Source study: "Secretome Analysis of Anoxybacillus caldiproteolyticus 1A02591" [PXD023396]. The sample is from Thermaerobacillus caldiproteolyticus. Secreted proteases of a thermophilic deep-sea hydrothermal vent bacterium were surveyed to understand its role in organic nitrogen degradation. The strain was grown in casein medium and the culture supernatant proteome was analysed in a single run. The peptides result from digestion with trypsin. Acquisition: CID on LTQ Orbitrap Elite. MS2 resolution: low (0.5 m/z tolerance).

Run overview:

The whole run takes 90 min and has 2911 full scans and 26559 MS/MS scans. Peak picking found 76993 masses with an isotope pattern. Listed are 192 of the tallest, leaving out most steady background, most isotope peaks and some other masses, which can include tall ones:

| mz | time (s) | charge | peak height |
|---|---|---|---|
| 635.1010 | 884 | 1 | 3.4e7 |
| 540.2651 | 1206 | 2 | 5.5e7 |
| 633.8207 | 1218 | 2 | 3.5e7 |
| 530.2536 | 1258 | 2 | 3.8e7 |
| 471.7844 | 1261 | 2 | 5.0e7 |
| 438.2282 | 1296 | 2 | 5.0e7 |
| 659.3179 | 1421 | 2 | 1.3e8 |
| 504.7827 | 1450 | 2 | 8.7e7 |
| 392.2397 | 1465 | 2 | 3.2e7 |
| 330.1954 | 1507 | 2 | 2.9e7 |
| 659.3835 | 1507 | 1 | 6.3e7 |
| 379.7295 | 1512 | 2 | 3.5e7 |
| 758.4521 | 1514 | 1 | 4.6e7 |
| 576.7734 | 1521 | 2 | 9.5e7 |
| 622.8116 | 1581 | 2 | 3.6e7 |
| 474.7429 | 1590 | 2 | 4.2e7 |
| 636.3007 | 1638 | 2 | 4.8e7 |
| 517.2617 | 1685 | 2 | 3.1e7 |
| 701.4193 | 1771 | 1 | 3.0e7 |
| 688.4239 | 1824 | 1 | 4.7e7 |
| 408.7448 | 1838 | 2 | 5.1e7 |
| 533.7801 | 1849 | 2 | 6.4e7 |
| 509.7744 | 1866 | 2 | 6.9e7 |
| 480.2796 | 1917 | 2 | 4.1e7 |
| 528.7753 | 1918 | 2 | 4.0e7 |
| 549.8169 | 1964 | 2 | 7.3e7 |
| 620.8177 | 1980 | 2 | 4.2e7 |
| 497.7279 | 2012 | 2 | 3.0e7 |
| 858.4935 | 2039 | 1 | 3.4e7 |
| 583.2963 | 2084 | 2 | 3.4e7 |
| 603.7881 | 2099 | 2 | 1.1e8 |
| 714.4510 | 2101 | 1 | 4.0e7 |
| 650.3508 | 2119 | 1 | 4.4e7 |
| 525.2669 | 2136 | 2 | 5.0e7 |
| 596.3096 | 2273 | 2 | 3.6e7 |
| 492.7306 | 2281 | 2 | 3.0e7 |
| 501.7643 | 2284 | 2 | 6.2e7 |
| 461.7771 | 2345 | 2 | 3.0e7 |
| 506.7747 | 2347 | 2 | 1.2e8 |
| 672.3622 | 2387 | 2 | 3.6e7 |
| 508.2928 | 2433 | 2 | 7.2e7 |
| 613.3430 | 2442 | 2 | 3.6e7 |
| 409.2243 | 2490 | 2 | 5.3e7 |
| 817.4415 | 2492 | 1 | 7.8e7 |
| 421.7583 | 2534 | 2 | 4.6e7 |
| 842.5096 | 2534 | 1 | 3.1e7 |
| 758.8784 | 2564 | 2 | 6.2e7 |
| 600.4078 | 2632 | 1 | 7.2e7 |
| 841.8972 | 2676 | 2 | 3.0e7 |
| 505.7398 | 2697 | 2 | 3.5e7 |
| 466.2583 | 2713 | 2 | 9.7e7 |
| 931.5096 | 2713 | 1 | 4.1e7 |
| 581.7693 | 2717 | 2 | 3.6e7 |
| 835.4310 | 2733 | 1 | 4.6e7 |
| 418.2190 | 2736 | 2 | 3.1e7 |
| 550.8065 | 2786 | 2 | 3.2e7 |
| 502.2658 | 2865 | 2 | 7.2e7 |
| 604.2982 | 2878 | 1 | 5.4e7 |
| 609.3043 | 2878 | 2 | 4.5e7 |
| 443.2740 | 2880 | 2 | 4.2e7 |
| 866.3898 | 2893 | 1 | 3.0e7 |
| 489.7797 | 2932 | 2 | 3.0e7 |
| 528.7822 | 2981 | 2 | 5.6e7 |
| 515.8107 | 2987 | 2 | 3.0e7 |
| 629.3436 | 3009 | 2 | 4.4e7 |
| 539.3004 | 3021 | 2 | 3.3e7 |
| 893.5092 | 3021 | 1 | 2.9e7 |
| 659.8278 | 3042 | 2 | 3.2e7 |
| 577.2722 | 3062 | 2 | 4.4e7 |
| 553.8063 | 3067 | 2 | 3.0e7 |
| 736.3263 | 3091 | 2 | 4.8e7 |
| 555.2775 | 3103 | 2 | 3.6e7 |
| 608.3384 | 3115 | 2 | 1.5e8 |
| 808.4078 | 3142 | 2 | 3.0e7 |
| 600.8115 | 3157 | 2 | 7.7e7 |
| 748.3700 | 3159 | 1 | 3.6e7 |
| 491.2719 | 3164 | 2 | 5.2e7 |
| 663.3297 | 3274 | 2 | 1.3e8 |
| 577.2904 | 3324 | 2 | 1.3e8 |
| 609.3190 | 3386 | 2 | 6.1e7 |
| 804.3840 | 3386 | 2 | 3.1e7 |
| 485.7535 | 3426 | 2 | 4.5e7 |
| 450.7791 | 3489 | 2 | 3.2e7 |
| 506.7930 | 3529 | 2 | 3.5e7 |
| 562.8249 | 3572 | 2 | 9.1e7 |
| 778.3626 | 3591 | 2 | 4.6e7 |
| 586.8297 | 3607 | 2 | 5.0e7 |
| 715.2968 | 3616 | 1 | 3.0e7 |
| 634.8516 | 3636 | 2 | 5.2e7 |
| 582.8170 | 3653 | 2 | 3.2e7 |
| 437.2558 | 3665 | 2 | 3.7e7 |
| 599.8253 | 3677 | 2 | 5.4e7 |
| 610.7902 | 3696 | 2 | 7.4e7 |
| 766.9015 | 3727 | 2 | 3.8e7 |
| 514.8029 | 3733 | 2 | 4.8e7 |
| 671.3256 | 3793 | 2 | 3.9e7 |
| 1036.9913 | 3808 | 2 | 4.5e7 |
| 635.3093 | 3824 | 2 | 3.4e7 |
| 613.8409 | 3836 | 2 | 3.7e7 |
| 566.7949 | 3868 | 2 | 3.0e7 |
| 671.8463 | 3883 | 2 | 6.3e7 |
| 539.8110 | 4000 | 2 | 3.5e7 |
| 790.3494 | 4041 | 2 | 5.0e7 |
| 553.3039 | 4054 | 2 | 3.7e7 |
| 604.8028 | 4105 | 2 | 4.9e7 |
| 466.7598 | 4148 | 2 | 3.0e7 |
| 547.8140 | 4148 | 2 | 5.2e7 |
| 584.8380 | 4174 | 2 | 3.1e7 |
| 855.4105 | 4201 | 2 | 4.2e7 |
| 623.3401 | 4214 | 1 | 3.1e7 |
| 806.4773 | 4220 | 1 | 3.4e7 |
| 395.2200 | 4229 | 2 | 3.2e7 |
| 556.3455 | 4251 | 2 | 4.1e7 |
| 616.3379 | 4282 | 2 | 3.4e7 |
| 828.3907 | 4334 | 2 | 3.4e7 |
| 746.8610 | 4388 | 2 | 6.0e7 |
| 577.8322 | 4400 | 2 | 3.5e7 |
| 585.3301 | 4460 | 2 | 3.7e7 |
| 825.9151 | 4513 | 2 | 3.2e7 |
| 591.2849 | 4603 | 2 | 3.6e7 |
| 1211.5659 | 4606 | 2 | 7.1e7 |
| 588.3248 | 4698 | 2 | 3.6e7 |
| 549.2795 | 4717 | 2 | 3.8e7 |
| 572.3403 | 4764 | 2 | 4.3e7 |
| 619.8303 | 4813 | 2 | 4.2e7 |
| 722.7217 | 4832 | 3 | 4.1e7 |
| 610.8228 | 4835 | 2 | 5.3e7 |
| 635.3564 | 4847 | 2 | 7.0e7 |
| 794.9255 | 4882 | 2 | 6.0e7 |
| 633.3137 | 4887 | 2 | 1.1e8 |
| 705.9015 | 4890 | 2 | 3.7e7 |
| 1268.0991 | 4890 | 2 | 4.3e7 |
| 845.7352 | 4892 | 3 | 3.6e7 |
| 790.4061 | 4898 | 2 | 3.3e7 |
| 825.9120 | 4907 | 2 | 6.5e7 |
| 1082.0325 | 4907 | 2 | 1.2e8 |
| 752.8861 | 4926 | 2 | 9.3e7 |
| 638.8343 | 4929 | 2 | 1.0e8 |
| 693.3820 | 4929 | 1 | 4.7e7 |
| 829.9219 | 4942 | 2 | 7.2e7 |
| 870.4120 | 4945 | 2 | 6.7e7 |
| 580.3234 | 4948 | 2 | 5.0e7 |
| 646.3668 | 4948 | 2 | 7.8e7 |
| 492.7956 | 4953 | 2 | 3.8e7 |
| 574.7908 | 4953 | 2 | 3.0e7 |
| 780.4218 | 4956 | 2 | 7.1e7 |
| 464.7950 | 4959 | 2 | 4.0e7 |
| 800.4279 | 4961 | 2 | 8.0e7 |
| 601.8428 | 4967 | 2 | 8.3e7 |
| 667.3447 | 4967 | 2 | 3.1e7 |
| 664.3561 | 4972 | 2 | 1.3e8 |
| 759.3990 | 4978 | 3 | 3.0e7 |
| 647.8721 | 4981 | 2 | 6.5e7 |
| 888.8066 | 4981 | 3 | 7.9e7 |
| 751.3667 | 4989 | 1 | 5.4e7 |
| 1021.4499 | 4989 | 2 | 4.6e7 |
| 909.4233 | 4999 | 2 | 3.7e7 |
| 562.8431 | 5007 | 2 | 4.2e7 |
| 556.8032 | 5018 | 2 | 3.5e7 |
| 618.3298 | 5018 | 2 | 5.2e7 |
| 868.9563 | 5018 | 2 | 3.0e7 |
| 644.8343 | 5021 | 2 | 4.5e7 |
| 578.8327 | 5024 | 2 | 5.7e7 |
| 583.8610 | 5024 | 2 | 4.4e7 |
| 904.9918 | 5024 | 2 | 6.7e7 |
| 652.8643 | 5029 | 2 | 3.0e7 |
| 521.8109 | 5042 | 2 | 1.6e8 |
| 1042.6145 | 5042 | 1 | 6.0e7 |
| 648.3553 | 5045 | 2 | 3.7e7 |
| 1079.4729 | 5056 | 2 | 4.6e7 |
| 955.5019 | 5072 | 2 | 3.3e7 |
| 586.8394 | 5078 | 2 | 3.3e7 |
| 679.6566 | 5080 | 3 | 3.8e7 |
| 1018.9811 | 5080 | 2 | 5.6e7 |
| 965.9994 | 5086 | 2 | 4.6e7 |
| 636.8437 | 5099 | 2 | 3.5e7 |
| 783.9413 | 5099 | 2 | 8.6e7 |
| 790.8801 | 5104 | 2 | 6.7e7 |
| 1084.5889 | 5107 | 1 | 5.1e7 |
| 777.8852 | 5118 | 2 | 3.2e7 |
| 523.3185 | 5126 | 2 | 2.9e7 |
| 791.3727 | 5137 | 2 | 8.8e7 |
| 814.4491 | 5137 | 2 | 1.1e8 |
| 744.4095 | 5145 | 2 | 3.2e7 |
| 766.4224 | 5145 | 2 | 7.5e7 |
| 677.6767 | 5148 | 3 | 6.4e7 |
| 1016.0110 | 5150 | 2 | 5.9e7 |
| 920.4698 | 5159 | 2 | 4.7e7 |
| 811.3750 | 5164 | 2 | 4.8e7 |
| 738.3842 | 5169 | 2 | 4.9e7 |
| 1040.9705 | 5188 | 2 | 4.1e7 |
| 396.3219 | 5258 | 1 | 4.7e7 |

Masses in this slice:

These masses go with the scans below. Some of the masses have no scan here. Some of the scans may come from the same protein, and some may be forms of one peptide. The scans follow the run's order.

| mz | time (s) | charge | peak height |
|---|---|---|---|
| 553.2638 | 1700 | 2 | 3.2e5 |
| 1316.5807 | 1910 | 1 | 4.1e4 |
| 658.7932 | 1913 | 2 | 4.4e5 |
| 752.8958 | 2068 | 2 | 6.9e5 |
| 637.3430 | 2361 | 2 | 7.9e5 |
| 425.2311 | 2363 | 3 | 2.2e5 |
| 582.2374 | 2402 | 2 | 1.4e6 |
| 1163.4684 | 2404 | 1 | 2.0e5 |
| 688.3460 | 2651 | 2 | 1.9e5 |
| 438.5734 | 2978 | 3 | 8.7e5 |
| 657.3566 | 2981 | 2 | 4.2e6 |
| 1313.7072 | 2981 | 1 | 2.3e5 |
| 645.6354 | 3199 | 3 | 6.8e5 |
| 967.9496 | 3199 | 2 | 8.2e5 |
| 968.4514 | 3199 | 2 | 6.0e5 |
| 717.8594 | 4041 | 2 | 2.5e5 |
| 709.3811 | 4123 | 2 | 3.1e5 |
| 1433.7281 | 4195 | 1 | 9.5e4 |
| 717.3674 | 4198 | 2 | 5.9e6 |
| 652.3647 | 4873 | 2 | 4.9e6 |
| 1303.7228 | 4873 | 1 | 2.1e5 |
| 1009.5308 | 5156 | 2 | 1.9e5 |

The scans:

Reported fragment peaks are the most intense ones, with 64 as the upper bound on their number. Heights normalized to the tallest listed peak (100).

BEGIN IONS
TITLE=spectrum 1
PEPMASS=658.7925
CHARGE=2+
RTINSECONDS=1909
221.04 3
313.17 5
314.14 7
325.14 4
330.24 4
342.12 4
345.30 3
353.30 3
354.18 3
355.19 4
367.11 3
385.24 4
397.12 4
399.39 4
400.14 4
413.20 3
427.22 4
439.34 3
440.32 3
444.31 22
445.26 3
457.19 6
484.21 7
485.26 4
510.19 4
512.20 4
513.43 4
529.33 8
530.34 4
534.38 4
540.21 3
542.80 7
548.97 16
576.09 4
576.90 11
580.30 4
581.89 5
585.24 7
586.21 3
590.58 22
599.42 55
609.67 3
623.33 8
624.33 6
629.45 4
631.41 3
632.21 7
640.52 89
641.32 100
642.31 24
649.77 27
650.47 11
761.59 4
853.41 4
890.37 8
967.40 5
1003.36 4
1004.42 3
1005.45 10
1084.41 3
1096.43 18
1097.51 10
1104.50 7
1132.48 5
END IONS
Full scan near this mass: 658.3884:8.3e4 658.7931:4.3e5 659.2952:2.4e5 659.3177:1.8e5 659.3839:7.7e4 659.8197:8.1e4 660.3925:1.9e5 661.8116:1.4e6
Fragment annotation: 221.04 = y2 +TT; 890.37 = y7; 1003.36 = y8 +I; 1132.48 = y9 +E; 314.14 = b3 +IAE; 427.22 = b4 +I; 853.41 = b7 +C[Carbamidomethyl]HE; 967.40 = b8 +N; 1096.43 = b9 +E; 548.97 = b9 2+; 599.42 = b10 2+ +T; 649.77 = parent-H2O 2+; 1004.42 = y8 iso1; 1097.51 = b9 iso1
Ranked matches:
- IAEIC[Carbamidomethyl]HENETT | 0.99
Protein: YvbH-like oligomerisation region (HNR31_000027, A0A7V9Z3E9, Thermaerobacillus caldiproteolyticus)

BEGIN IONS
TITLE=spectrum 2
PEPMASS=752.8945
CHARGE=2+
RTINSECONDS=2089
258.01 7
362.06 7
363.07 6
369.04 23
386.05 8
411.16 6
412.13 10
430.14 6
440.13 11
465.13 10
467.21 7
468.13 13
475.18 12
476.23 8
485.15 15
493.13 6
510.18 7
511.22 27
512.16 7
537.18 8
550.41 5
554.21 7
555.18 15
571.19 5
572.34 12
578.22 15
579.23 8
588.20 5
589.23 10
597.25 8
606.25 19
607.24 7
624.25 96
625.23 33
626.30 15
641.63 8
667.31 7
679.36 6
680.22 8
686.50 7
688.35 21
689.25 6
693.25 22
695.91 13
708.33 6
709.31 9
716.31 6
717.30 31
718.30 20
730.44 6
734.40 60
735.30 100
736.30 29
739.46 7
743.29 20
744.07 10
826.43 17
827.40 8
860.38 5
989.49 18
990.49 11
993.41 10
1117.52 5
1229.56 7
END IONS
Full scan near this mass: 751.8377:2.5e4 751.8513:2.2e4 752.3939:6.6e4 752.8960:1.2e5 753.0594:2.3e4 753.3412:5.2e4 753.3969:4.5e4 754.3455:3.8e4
Fragment annotation: 412.13 = y3 +HKK; 511.22 = y4 +V; 739.46 = y6 +ID; 826.43 = y7 +S; 989.49 = y8 +Y; 1117.52 = y9 +Q; 624.25 = y10 2+ +E; 667.31 = y11 2+ +S; 695.91 = y12 2+ +G; 258.01 = b3 +IGS; 993.41 = b9; 493.13 = y4-H2O; 369.04 = b4-H2O; 860.38 = b8-H2O; 743.29 = parent-H2O 2+; 512.16 = y4 iso1; 827.40 = y7 iso1; 990.49 = y8 iso1
Ranked matches:
- IGSEQYSIDVHKK as its M+1 isotope | 0.99
Protein: YvbH-like oligomerisation region (HNR31_000027, A0A7V9Z3E9, Thermaerobacillus caldiproteolyticus)

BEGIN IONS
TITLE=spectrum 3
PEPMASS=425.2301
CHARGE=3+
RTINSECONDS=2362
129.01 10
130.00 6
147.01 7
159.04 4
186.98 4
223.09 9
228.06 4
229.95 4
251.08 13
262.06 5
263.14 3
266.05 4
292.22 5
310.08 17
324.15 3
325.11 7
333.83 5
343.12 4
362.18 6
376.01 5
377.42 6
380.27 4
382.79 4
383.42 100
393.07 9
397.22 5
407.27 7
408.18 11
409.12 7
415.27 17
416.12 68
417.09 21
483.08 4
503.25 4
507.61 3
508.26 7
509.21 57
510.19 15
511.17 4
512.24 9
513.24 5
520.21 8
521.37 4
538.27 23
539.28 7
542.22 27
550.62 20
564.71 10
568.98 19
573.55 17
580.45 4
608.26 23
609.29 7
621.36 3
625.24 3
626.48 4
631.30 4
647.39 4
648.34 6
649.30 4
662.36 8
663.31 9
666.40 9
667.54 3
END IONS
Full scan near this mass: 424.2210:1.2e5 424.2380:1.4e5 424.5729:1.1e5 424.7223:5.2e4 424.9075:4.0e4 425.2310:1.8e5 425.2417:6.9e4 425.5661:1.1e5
Fragment annotation: 147.01 = y1 +K; 310.08 = y2 +Y; 538.27 = y4 +DL; 666.40 = y5 +K; 383.42 = y6 2+ +V; 512.24 = y8 2+ +EE; 568.98 = y9 2+ +I; 251.08 = b2 +HI; 509.21 = b4 +EE; 608.26 = b5 +V; 564.71 = b9 2+; 129.01 = y1-H2O; 520.21 = y4-H2O; 362.18 = b3-H2O; 223.09 = a2 or y5 3+; 510.19 = b4 iso1; 521.37 = y4-H2O iso1; 539.28 = y4 iso1; 609.29 = b5 iso1; 667.54 = y5 iso1
Ranked matches:
- HIEEVKDLYK | 0.99
Protein: YvbH-like oligomerisation region (HNR31_000027, A0A7V9Z3E9, Thermaerobacillus caldiproteolyticus)

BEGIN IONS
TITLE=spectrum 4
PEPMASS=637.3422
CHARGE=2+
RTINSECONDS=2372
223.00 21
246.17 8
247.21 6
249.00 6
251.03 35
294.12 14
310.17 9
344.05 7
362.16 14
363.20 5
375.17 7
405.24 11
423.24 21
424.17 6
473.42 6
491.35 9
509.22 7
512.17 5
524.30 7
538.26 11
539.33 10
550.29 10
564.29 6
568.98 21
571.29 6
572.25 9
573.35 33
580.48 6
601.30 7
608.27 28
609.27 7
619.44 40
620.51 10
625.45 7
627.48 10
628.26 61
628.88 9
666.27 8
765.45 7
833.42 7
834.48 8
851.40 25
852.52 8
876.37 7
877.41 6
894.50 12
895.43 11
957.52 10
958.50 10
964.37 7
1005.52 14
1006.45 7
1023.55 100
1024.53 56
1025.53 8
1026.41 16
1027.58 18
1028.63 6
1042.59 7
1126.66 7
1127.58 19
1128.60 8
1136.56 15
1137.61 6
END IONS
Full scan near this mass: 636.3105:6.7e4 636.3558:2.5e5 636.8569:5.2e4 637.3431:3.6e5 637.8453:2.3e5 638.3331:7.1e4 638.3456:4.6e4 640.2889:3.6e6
Same neutral mass as scan 3, in a different charge state and at about the same time. Recurring here: scan 3's b2, b4, b5, y2, y4, y5, y8 2+ and y9 2+.
Fragment annotation: 310.17 = y2 +YK; 423.24 = y3 +L; 538.26 = y4 +D; 666.27 = y5 +K; 765.45 = y6 +V; 894.50 = y7 +E; 1023.55 = y8 +E; 512.17 = y8 2+; 1136.56 = y9 +I; 568.98 = y9 2+; 251.03 = b2 +HI; 509.22 = b4 +EE; 608.27 = b5 +V; 851.40 = b7 +KD; 964.37 = b8 +L; 1127.58 = b9 +Y; 405.24 = y3-H2O; 876.37 = y7-H2O; 1005.52 = y8-H2O; 362.16 = b3-H2O; 491.35 = b4-H2O; 833.42 = b7-H2O; 834.48 = b7-NH3; 223.00 = a2; 628.26 = parent-H2O 2+; 424.17 = y3 iso1; 609.27 = b5 iso1; 852.52 = b7 iso1; 1024.53 = y8 iso1; 1128.60 = b9 iso1; 1137.61 = y9 iso1
Ranked matches:
- HIEEVKDLYK | 0.99
Protein: YvbH-like oligomerisation region (HNR31_000027, A0A7V9Z3E9, Thermaerobacillus caldiproteolyticus)

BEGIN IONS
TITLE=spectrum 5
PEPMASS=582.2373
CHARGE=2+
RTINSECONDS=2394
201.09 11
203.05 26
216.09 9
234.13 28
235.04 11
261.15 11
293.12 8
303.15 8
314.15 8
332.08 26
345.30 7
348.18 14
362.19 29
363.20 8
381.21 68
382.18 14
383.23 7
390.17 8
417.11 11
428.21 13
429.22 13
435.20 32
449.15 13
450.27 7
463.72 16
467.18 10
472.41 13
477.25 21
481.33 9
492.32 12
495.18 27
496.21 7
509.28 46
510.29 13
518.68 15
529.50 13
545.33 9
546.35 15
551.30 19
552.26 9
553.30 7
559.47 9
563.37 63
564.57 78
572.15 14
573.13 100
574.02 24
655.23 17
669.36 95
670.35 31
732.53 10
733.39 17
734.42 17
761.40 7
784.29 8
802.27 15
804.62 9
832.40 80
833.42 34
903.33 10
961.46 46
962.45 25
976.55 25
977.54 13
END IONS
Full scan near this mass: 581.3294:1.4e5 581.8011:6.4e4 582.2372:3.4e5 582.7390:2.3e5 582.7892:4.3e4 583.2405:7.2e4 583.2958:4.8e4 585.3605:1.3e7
Fragment annotation: 261.15 = y2 +NK; 362.19 = y3 +T; 509.28 = y4 +F; 669.36 = y5 +C[Carbamidomethyl]; 832.40 = y6 +Y; 961.46 = y7 +E; 481.33 = y7 2+; 203.05 = b2 +SD; 332.08 = b3 +E; 495.18 = b4 +Y; 655.23 = b5 +C[Carbamidomethyl]; 802.27 = b6 +F; 903.33 = b7 +T; 345.30 = y3-NH3; 314.15 = b3-H2O; 477.25 = b4-H2O; 784.29 = b6-H2O; 467.18 = a4; 573.13 = parent-H2O 2+; 363.20 = y3 iso1; 496.21 = b4 iso1; 510.29 = y4 iso1; 670.35 = y5 iso1; 833.42 = y6 iso1; 962.45 = y7 iso1
Ranked matches:
- SDEYC[Carbamidomethyl]FTNK | 0.99
Protein: YvbH-like oligomerisation region (HNR31_000027, A0A7V9Z3E9, Thermaerobacillus caldiproteolyticus)

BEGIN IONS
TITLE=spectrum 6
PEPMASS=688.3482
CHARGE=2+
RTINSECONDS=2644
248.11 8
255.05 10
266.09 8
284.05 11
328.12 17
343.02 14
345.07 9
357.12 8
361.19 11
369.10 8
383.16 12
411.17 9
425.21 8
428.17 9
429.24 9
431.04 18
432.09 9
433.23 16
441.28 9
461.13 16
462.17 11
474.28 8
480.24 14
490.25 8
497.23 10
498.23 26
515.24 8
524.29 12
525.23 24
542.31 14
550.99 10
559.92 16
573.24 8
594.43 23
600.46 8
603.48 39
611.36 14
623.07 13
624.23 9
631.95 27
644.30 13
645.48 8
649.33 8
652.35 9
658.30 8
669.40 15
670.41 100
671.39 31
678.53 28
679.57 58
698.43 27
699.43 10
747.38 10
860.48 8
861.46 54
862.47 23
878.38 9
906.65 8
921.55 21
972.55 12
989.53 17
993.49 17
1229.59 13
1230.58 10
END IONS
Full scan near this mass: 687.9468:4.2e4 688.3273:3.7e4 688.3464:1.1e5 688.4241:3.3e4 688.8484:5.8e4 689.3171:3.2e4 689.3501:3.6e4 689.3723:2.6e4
Fragment annotation: 284.05 = y2 +HK; 383.16 = y3 +V; 611.36 = y5 +ID; 698.43 = y6 +S; 861.46 = y7 +Y; 989.53 = y8 +Q; 559.92 = y9 2+ +E; 603.48 = y10 2+ +S; 631.95 = y11 2+ +G; 515.24 = b5; 878.38 = b8 +YSI; 993.49 = b9 +D; 1229.59 = b11 +VH; 266.09 = y2-H2O; 480.24 = y4-H2O; 972.55 = y8-NH3; 497.23 = b5-H2O; 747.38 = b7-H2O; 860.48 = b8-H2O; 498.23 = b5-NH3 or y4; 594.43 = y5-NH3 or y10-H2O 2+; 679.57 = parent-H2O 2+; 699.43 = y6 iso1; 862.47 = y7 iso1; 1230.58 = b11 iso1
Ranked matches:
- IGSEQYSIDVHK | 0.99
Protein: YvbH-like oligomerisation region (HNR31_000027, A0A7V9Z3E9, Thermaerobacillus caldiproteolyticus)

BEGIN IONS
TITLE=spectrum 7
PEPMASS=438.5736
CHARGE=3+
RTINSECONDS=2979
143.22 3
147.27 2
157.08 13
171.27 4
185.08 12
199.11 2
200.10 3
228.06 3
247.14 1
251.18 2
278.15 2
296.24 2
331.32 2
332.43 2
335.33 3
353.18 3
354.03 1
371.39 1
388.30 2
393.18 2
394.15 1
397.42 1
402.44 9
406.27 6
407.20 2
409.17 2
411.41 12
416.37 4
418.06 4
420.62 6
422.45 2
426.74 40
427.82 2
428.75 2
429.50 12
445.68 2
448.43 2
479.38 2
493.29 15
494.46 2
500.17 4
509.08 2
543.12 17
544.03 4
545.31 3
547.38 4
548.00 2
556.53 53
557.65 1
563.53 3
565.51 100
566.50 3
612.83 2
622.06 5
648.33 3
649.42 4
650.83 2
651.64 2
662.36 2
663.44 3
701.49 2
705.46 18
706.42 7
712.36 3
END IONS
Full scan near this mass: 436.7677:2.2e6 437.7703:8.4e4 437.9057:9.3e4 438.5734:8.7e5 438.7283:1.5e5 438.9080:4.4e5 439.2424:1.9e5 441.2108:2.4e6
Fragment annotation: 335.33 = y3 +TSK; 406.27 = y4 +A; 493.29 = y5 +S; 565.51 = y11 2+; 622.06 = y12 2+ +L; 185.08 = b2 +AL; 663.44 = b6; 332.43 = b6 2+; 411.41 = b8 2+ +GT; 388.30 = y4-H2O; 556.53 = y11-H2O 2+; 402.44 = b8-H2O 2+; 157.08 = a2; 407.20 = y4 iso1; 494.46 = y5 iso1
Ranked matches:
- ALIHLDGTSATSK | 0.99
Protein: YvbH-like oligomerisation region (HNR31_000027, A0A7V9Z3E9, Thermaerobacillus caldiproteolyticus)

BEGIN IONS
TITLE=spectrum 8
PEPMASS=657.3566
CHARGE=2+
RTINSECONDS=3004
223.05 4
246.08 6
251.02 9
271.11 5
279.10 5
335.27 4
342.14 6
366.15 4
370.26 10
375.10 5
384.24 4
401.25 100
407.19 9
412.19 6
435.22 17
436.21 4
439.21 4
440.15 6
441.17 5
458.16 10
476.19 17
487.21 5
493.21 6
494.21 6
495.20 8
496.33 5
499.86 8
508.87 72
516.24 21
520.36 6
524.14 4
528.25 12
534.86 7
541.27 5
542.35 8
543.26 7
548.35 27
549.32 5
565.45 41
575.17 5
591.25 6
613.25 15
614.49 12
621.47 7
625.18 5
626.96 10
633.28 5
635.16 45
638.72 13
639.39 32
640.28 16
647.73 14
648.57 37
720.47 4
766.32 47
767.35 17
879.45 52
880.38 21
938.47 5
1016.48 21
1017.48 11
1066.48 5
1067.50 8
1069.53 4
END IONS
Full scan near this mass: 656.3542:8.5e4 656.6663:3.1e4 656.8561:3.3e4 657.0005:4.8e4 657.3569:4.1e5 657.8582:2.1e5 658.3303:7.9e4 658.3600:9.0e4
The same neutral mass as scan 7, at another charge and at about the same time. The peaks in common include that scan's y3, y5 and y11 2+.
Fragment annotation: 335.27 = y3 +TSK; 493.21 = y5 +SA; 766.32 = y8 +DGT; 879.45 = y9 +L; 1016.48 = y10 +H; 508.87 = y10 2+; 565.45 = y11 2+ +I; 435.22 = b4; 548.35 = b5 +L; 720.47 = b7 +DG; 476.19 = y5-NH3; 633.28 = y7-H2O; 499.86 = y10-H2O 2+; 407.19 = a4; 520.36 = a5; 648.57 = parent-H2O 2+; 436.21 = b4 iso1; 549.32 = b5 iso1; 767.35 = y8 iso1; 880.38 = y9 iso1; 1017.48 = y10 iso1
Ranked matches:
- ALIHLDGTSATSK | 0.99
Protein: YvbH-like oligomerisation region (HNR31_000027, A0A7V9Z3E9, Thermaerobacillus caldiproteolyticus)

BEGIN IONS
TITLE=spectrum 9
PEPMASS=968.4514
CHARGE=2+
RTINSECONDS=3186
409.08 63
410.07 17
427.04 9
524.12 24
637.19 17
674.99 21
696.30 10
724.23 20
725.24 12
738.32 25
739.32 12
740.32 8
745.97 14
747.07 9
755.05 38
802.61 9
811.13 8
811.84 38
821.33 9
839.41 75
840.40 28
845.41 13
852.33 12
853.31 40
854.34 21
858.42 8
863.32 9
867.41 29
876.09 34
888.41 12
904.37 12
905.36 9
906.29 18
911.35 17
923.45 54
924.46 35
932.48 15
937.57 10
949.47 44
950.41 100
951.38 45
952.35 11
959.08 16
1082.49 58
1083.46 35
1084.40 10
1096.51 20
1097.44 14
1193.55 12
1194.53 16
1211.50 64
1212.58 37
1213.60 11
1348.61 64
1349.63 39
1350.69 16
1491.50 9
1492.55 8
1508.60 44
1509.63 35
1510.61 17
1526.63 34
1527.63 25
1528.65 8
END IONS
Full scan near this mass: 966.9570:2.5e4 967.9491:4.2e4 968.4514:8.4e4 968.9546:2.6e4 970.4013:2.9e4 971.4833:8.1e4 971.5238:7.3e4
Fragment annotation: 409.08 = y3 +YAR; 524.12 = y4 +D; 637.19 = y5 +L; 738.32 = y6 +T; 839.41 = y7 +T; 1082.49 = y9 +NE; 1211.50 = y10 +E; 1348.61 = y11 +H; 674.99 = y11 2+; 1508.60 = y12 +C[Carbamidomethyl]; 755.05 = y12 2+; 811.84 = y13 2+ +I; 876.09 = y14 2+ +E; 911.35 = y15 2+ +A; 724.23 = b6; 853.31 = b7 +E; 1096.51 = b9 +NE; 1526.63 = b13; 845.41 = b14 2+ +Y; 821.33 = y7-H2O; 1194.53 = y10-NH3; 696.30 = a6; 959.08 = parent-H2O 2+; 410.07 = y3 iso1; 725.24 = b6 iso1; 739.32 = y6 iso1; 840.40 = y7 iso1; 854.34 = b7 iso1; 1083.46 = y9 iso1; 1097.44 = b9 iso1; 1212.58 = y10 iso1; 1349.63 = y11 iso1; 1509.63 = y12 iso1; 1527.63 = b13 iso1
Ranked matches:
- IAEIC[Carbamidomethyl]HENETTLDYAR as its M+1 isotope | 0.99
Protein: YvbH-like oligomerisation region (HNR31_000027, A0A7V9Z3E9, Thermaerobacillus caldiproteolyticus)

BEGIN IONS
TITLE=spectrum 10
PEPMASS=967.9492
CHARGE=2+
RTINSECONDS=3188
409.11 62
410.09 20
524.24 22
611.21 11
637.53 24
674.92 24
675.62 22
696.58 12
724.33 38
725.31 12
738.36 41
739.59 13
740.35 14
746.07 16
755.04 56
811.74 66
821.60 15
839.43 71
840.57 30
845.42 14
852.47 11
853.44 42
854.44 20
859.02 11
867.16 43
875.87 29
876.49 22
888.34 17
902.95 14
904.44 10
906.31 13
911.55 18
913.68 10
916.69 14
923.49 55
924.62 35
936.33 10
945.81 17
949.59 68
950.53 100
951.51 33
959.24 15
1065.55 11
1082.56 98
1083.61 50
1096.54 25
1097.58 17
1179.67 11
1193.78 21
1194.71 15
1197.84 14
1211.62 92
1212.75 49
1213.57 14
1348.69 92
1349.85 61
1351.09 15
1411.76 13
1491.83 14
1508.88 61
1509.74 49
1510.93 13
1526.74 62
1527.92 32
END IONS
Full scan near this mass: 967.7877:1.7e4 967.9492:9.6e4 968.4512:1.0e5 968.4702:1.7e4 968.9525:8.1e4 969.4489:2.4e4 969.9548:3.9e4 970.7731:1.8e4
Compared with scan 1, this peptide measures about 618.31 Da heavier. The peaks in common include that scan's b7 and b9. Moved by the same mass: scan 1's y2 to 839.43 (y7 here), y7 to 1508.88 (y12 here).
Fragment annotation: 524.24 = y4; 738.36 = y6 +TL; 839.43 = y7 +T; 1082.56 = y9 +NE; 1211.62 = y10 +E; 1348.69 = y11 +H; 674.92 = y11 2+; 1508.88 = y12 +C[Carbamidomethyl]; 755.04 = y12 2+; 811.74 = y13 2+ +I; 875.87 = y14 2+ +E; 911.55 = y15 2+ +A; 724.33 = b6; 853.44 = b7 +E; 1096.54 = b9 +NE; 1411.76 = b12 +TTL; 1526.74 = b13 +D; 845.42 = b14 2+ +Y; 1065.55 = y9-NH3; 959.24 = parent-H2O 2+; 725.31 = b6 iso1; 840.57 = y7 iso1; 854.44 = b7 iso1; 1083.61 = y9 iso1; 1097.58 = b9 iso1; 1212.75 = y10 iso1; 1349.85 = y11 iso1; 1509.74 = y12 iso1; 1527.92 = b13 iso1
Ranked matches:
- IAEIC[Carbamidomethyl]HENETTLDYAR | 0.99
Protein: YvbH-like oligomerisation region (HNR31_000027, A0A7V9Z3E9, Thermaerobacillus caldiproteolyticus)

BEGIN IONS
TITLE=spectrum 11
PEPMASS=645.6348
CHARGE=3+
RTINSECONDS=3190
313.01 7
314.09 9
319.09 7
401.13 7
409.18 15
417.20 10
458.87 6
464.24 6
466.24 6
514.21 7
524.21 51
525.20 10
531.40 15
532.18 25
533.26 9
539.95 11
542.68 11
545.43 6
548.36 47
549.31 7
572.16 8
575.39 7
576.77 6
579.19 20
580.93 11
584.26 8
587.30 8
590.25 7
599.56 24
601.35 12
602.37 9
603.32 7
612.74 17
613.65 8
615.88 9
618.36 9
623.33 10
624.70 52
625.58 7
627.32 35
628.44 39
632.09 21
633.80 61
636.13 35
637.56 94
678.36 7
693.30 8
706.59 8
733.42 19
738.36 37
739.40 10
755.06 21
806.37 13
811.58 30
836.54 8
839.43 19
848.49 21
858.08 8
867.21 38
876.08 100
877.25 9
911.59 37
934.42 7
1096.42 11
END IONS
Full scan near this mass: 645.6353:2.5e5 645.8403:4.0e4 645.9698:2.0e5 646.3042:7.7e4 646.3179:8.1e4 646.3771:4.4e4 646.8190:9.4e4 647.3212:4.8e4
Same neutral mass as scan 10, in a different charge state and at about the same time. Shared peaks include scan 10's b9, y4, y6, y7, y13 2+, y14 2+ and y15 2+.
Fragment annotation: 409.18 = y3 +YAR; 524.21 = y4 +D; 319.09 = y5 2+ +L; 738.36 = y6 +T; 839.43 = y7 +T; 811.58 = y13 2+; 876.08 = y14 2+ +E; 584.26 = y14 3+; 911.59 = y15 2+ +A; 314.09 = b3 +IAE; 587.30 = b5 +IC[Carbamidomethyl]; 1096.42 = b9; 599.56 = b10 2+ +T; 706.59 = b12 2+ +TL; 539.95 = b9-H2O 2+; 590.25 = b10-H2O 2+; 836.54 = b14-H2O 2+; 755.06 = y12 2+ or b13-H2O 2+; 525.20 = y4 iso1; 739.40 = y6 iso1
Ranked matches:
- IAEIC[Carbamidomethyl]HENETTLDYAR | 0.99
Protein: YvbH-like oligomerisation region (HNR31_000027, A0A7V9Z3E9, Thermaerobacillus caldiproteolyticus)

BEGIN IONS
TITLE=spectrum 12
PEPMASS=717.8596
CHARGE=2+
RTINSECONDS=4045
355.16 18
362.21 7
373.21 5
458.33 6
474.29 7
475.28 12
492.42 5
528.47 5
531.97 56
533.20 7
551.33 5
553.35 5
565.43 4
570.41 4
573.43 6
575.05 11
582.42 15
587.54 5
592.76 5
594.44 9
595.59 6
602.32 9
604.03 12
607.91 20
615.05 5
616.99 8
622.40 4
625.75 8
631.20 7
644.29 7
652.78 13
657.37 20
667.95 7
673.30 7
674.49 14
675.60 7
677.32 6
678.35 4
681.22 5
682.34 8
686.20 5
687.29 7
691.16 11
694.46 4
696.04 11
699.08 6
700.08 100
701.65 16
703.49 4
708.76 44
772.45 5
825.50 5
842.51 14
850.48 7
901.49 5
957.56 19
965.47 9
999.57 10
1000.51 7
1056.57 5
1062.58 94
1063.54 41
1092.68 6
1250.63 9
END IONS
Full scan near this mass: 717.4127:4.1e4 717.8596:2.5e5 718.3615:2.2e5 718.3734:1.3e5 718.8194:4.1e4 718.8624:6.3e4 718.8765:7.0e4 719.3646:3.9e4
Fragment annotation: 551.33 = y4; 622.40 = y5 +A; 850.48 = y7 +DL; 965.47 = y8 +N[Deamidated]; 1062.58 = y9 +P; 531.97 = y9 2+; 582.42 = y10 2+ +T; 1250.63 = y11 +S; 625.75 = y11 2+; 373.21 = b4; 700.08 = b7 +PN[Deamidated]D; 616.99 = y11-H2O 2+; 355.16 = b4-H2O; 682.34 = b7-H2O; 708.76 = parent-H2O 2+; 1063.54 = y9 iso1
Ranked matches:
- IASTPN[Deamidated]DLAEQFK | 0.98
Protein: YvbH-like oligomerisation region (HNR31_000027, A0A7V9Z3E9, Thermaerobacillus caldiproteolyticus)

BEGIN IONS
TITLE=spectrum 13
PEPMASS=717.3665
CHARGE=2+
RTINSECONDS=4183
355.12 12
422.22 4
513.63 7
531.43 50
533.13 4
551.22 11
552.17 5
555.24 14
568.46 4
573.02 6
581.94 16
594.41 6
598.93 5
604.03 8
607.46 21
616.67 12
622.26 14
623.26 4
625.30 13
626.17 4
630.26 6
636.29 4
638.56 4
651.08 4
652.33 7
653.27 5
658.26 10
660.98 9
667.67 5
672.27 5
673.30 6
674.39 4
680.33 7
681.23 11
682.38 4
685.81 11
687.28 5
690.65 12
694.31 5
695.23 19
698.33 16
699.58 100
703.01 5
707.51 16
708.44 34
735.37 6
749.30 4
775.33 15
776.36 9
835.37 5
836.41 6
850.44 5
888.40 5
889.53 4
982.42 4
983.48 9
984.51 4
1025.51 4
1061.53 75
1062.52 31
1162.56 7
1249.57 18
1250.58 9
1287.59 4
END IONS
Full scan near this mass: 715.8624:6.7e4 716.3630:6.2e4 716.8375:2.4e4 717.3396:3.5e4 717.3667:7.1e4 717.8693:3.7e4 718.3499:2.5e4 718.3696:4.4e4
Against scan 12, this peptide measures about 0.99 Da lighter. Recurring here: that scan's y4, y5, y7, y10 2+ and y11 2+.
Fragment annotation: 422.22 = y3 +QFK; 551.22 = y4 +E; 622.26 = y5 +A; 735.37 = y6 +L; 850.44 = y7 +D; 1061.53 = y9 +PN; 531.43 = y9 2+; 1162.56 = y10 +T; 581.94 = y10 2+; 1249.57 = y11 +S; 625.30 = y11 2+; 660.98 = y12 2+ +A; 1287.59 = b12; 355.12 = b4-H2O; 681.23 = b7-H2O; 708.44 = parent-H2O 2+; 552.17 = y4 iso1; 623.26 = y5 iso1; 1062.52 = y9 iso1; 1250.58 = y11 iso1
Ranked matches:
- IASTPNDLAEQFK | 0.99
Protein: YvbH-like oligomerisation region (HNR31_000027, A0A7V9Z3E9, Thermaerobacillus caldiproteolyticus)

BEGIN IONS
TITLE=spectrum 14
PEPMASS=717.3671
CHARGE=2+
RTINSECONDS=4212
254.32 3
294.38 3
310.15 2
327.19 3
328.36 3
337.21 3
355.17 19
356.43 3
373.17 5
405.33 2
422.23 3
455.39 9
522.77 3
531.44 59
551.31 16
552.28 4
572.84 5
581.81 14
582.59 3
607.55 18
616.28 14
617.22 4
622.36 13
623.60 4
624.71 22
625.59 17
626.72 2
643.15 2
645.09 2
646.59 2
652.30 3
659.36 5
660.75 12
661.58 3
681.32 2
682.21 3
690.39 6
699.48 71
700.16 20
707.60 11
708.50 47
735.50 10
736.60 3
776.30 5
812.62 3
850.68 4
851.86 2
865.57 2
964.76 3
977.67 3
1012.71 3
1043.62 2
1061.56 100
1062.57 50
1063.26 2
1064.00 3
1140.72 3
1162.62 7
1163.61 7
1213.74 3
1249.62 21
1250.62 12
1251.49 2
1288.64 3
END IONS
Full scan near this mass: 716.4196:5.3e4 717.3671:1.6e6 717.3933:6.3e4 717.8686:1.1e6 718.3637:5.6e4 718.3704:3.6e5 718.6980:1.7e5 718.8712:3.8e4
Same precursor as scan 13 and at about the same time. Recurring here: scan 13's y5, y6, y9, y9 2+, y10, y10 2+, y11 and y12 2+.
Fragment annotation: 422.23 = y3 +QFK; 551.31 = y4 +E; 622.36 = y5 +A; 735.50 = y6 +L; 1061.56 = y9 +PND; 531.44 = y9 2+; 1162.62 = y10 +T; 581.81 = y10 2+; 1249.62 = y11 +S; 660.75 = y12 2+ +A; 373.17 = b4; 699.48 = b7 +PND; 1140.72 = b11; 405.33 = y3-NH3; 1043.62 = y9-H2O; 616.28 = y11-H2O 2+; 254.32 = b3-H2O; 355.17 = b4-H2O; 681.32 = b7-H2O; 865.57 = b9-H2O; 708.50 = parent-H2O 2+; 552.28 = y4 iso1; 736.60 = y6 iso1; 1062.57 = y9 iso1; 1163.61 = y10 iso1; 1250.62 = y11 iso1
Ranked matches:
- IASTPNDLAEQFK | 0.99
Protein: YvbH-like oligomerisation region (HNR31_000027, A0A7V9Z3E9, Thermaerobacillus caldiproteolyticus)

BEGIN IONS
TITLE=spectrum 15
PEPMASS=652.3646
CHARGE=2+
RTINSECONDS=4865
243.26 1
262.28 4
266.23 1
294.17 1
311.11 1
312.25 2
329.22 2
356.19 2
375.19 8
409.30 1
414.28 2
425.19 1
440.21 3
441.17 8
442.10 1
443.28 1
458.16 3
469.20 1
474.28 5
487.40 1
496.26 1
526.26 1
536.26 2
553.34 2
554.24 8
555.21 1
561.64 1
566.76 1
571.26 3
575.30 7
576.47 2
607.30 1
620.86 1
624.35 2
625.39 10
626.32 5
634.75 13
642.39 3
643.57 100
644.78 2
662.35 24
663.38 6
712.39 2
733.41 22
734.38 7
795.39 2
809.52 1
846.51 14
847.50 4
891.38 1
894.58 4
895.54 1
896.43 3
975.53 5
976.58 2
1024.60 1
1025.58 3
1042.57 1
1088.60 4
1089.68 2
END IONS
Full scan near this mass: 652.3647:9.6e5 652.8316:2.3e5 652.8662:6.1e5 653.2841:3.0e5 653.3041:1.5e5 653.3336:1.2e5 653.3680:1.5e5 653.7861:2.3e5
Fragment annotation: 262.28 = y2 +SR; 375.19 = y3 +L; 474.28 = y4 +V; 575.30 = y5 +T; 662.35 = y6 +S; 733.41 = y7 +A; 846.51 = y8 +L; 975.53 = y9 +E; 1088.60 = y10 +L; 458.16 = b4; 571.26 = b5 +L; 642.39 = b6 +A; 312.25 = b3-NH3; 440.21 = b4-H2O; 441.17 = b4-NH3; 554.24 = b5-NH3; 624.35 = b6-H2O; 625.39 = b6-NH3; 1025.58 = b10-NH3; 643.57 = parent-H2O 2+; 442.10 = b4-NH3 iso1; 555.21 = b5-NH3 iso1; 576.47 = y5 iso1; 626.32 = b6-NH3 iso1; 663.38 = y6 iso1; 734.38 = y7 iso1; 847.50 = y8 iso1; 976.58 = y9 iso1; 1089.68 = y10 iso1
Ranked matches:
- QSLELASTVLSR | 0.99
Protein: YvbH-like oligomerisation region (HNR31_000027, A0A7V9Z3E9, Thermaerobacillus caldiproteolyticus)

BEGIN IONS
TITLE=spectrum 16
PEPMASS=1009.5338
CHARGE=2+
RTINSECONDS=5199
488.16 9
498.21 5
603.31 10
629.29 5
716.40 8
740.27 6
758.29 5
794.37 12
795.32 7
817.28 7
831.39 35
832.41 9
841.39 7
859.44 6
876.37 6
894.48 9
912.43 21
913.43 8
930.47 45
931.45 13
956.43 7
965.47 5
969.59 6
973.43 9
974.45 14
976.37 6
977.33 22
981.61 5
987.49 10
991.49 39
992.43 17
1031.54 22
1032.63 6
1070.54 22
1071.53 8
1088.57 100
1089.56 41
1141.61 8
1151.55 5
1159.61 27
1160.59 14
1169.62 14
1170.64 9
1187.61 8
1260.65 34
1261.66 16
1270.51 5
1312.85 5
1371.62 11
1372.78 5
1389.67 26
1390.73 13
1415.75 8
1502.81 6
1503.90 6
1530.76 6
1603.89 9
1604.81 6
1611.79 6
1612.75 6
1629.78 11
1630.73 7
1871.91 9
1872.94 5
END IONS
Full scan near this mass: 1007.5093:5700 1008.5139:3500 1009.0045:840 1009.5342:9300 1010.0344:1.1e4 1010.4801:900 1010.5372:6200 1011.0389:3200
Fragment annotation: 603.31 = y5; 716.40 = y6 +L; 831.39 = y7 +D; 1031.54 = y9 +TV; 1088.57 = y10 +G; 1159.61 = y11 +A; 1260.65 = y12 +T; 1389.67 = y13 +E; 1502.81 = y14 +L; 1603.89 = y15 +T; 629.29 = b6; 758.29 = b7 +E; 859.44 = b8 +T; 987.49 = b10 +AG; 1187.61 = b12 +TV; 1415.75 = b14 +DL; 1530.76 = b15 +D; 1629.78 = b16 +V; 1871.91 = b18 +EI; 1141.61 = y11-H2O; 1371.62 = y13-H2O; 498.21 = b5-H2O; 740.27 = b7-H2O; 841.39 = b8-H2O; 912.43 = b9-H2O; 969.59 = b10-H2O; 1169.62 = b12-H2O; 1611.79 = b16-H2O; 488.16 = y4 or a5; 930.47 = y8 or b9; 1070.54 = b11-H2O or y10-H2O; 832.41 = y7 iso1; 1032.63 = y9 iso1; 1089.56 = y10 iso1; 1160.59 = y11 iso1; 1170.64 = b12-H2O iso1; 1261.66 = y12 iso1; 1372.78 = y13-H2O iso1; 1390.73 = y13 iso1; 1503.90 = y14 iso1; 1604.81 = y15 iso1; 1612.75 = b16-H2O iso1; 1630.73 = b16 iso1; 1872.94 = b18 iso1
Ranked matches:
- ISDVTLETAGTVDLDVEIK | 0.99
Protein: YvbH-like oligomerisation region (HNR31_000027, A0A7V9Z3E9, Thermaerobacillus caldiproteolyticus)

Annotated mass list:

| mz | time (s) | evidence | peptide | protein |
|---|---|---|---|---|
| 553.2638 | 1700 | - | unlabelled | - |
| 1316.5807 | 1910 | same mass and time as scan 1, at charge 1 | IAEIC[Carbamidomethyl]HENETT | YvbH-like oligomerisation region (A0A7V9Z3E9) |
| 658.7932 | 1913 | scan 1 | IAEIC[Carbamidomethyl]HENETT | YvbH-like oligomerisation region (A0A7V9Z3E9) |
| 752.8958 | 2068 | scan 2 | IGSEQYSIDVHKK as its M+1 isotope | YvbH-like oligomerisation region (A0A7V9Z3E9) |
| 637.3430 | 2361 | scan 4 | HIEEVKDLYK | YvbH-like oligomerisation region (A0A7V9Z3E9) |
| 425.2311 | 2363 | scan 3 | HIEEVKDLYK | YvbH-like oligomerisation region (A0A7V9Z3E9) |
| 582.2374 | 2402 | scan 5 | SDEYC[Carbamidomethyl]FTNK | YvbH-like oligomerisation region (A0A7V9Z3E9) |
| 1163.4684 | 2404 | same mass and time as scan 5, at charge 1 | SDEYC[Carbamidomethyl]FTNK | YvbH-like oligomerisation region (A0A7V9Z3E9) |
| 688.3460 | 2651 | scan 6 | IGSEQYSIDVHK | YvbH-like oligomerisation region (A0A7V9Z3E9) |
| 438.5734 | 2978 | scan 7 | ALIHLDGTSATSK | YvbH-like oligomerisation region (A0A7V9Z3E9) |
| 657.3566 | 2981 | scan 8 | ALIHLDGTSATSK | YvbH-like oligomerisation region (A0A7V9Z3E9) |
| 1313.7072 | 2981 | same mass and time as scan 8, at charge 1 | ALIHLDGTSATSK | YvbH-like oligomerisation region (A0A7V9Z3E9) |
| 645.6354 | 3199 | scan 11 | IAEIC[Carbamidomethyl]HENETTLDYAR | YvbH-like oligomerisation region (A0A7V9Z3E9) |
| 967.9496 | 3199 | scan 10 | IAEIC[Carbamidomethyl]HENETTLDYAR | YvbH-like oligomerisation region (A0A7V9Z3E9) |
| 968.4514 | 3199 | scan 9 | IAEIC[Carbamidomethyl]HENETTLDYAR as its M+1 isotope | YvbH-like oligomerisation region (A0A7V9Z3E9) |
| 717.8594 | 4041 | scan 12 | IASTPN[Deamidated]DLAEQFK | YvbH-like oligomerisation region (A0A7V9Z3E9) |
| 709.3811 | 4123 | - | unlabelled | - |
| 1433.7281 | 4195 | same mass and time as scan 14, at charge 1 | IASTPNDLAEQFK | YvbH-like oligomerisation region (A0A7V9Z3E9) |
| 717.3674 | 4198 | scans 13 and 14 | IASTPNDLAEQFK | YvbH-like oligomerisation region (A0A7V9Z3E9) |
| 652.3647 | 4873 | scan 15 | QSLELASTVLSR | YvbH-like oligomerisation region (A0A7V9Z3E9) |
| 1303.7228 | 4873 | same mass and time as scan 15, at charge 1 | QSLELASTVLSR | YvbH-like oligomerisation region (A0A7V9Z3E9) |
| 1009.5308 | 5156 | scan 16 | ISDVTLETAGTVDLDVEIK | YvbH-like oligomerisation region (A0A7V9Z3E9) |

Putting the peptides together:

- Scans 1, 2, 3, 4, 5, 6, 7, 8, 9, 10, 11, 12, 13, 14, 15 and 16: 10 peptides of YvbH-like oligomerisation region (HNR31_000027, A0A7V9Z3E9, Thermaerobacillus caldiproteolyticus). These scans cover residues 49-70, 84-102, 105-127 and 132-172 of its 204 residues.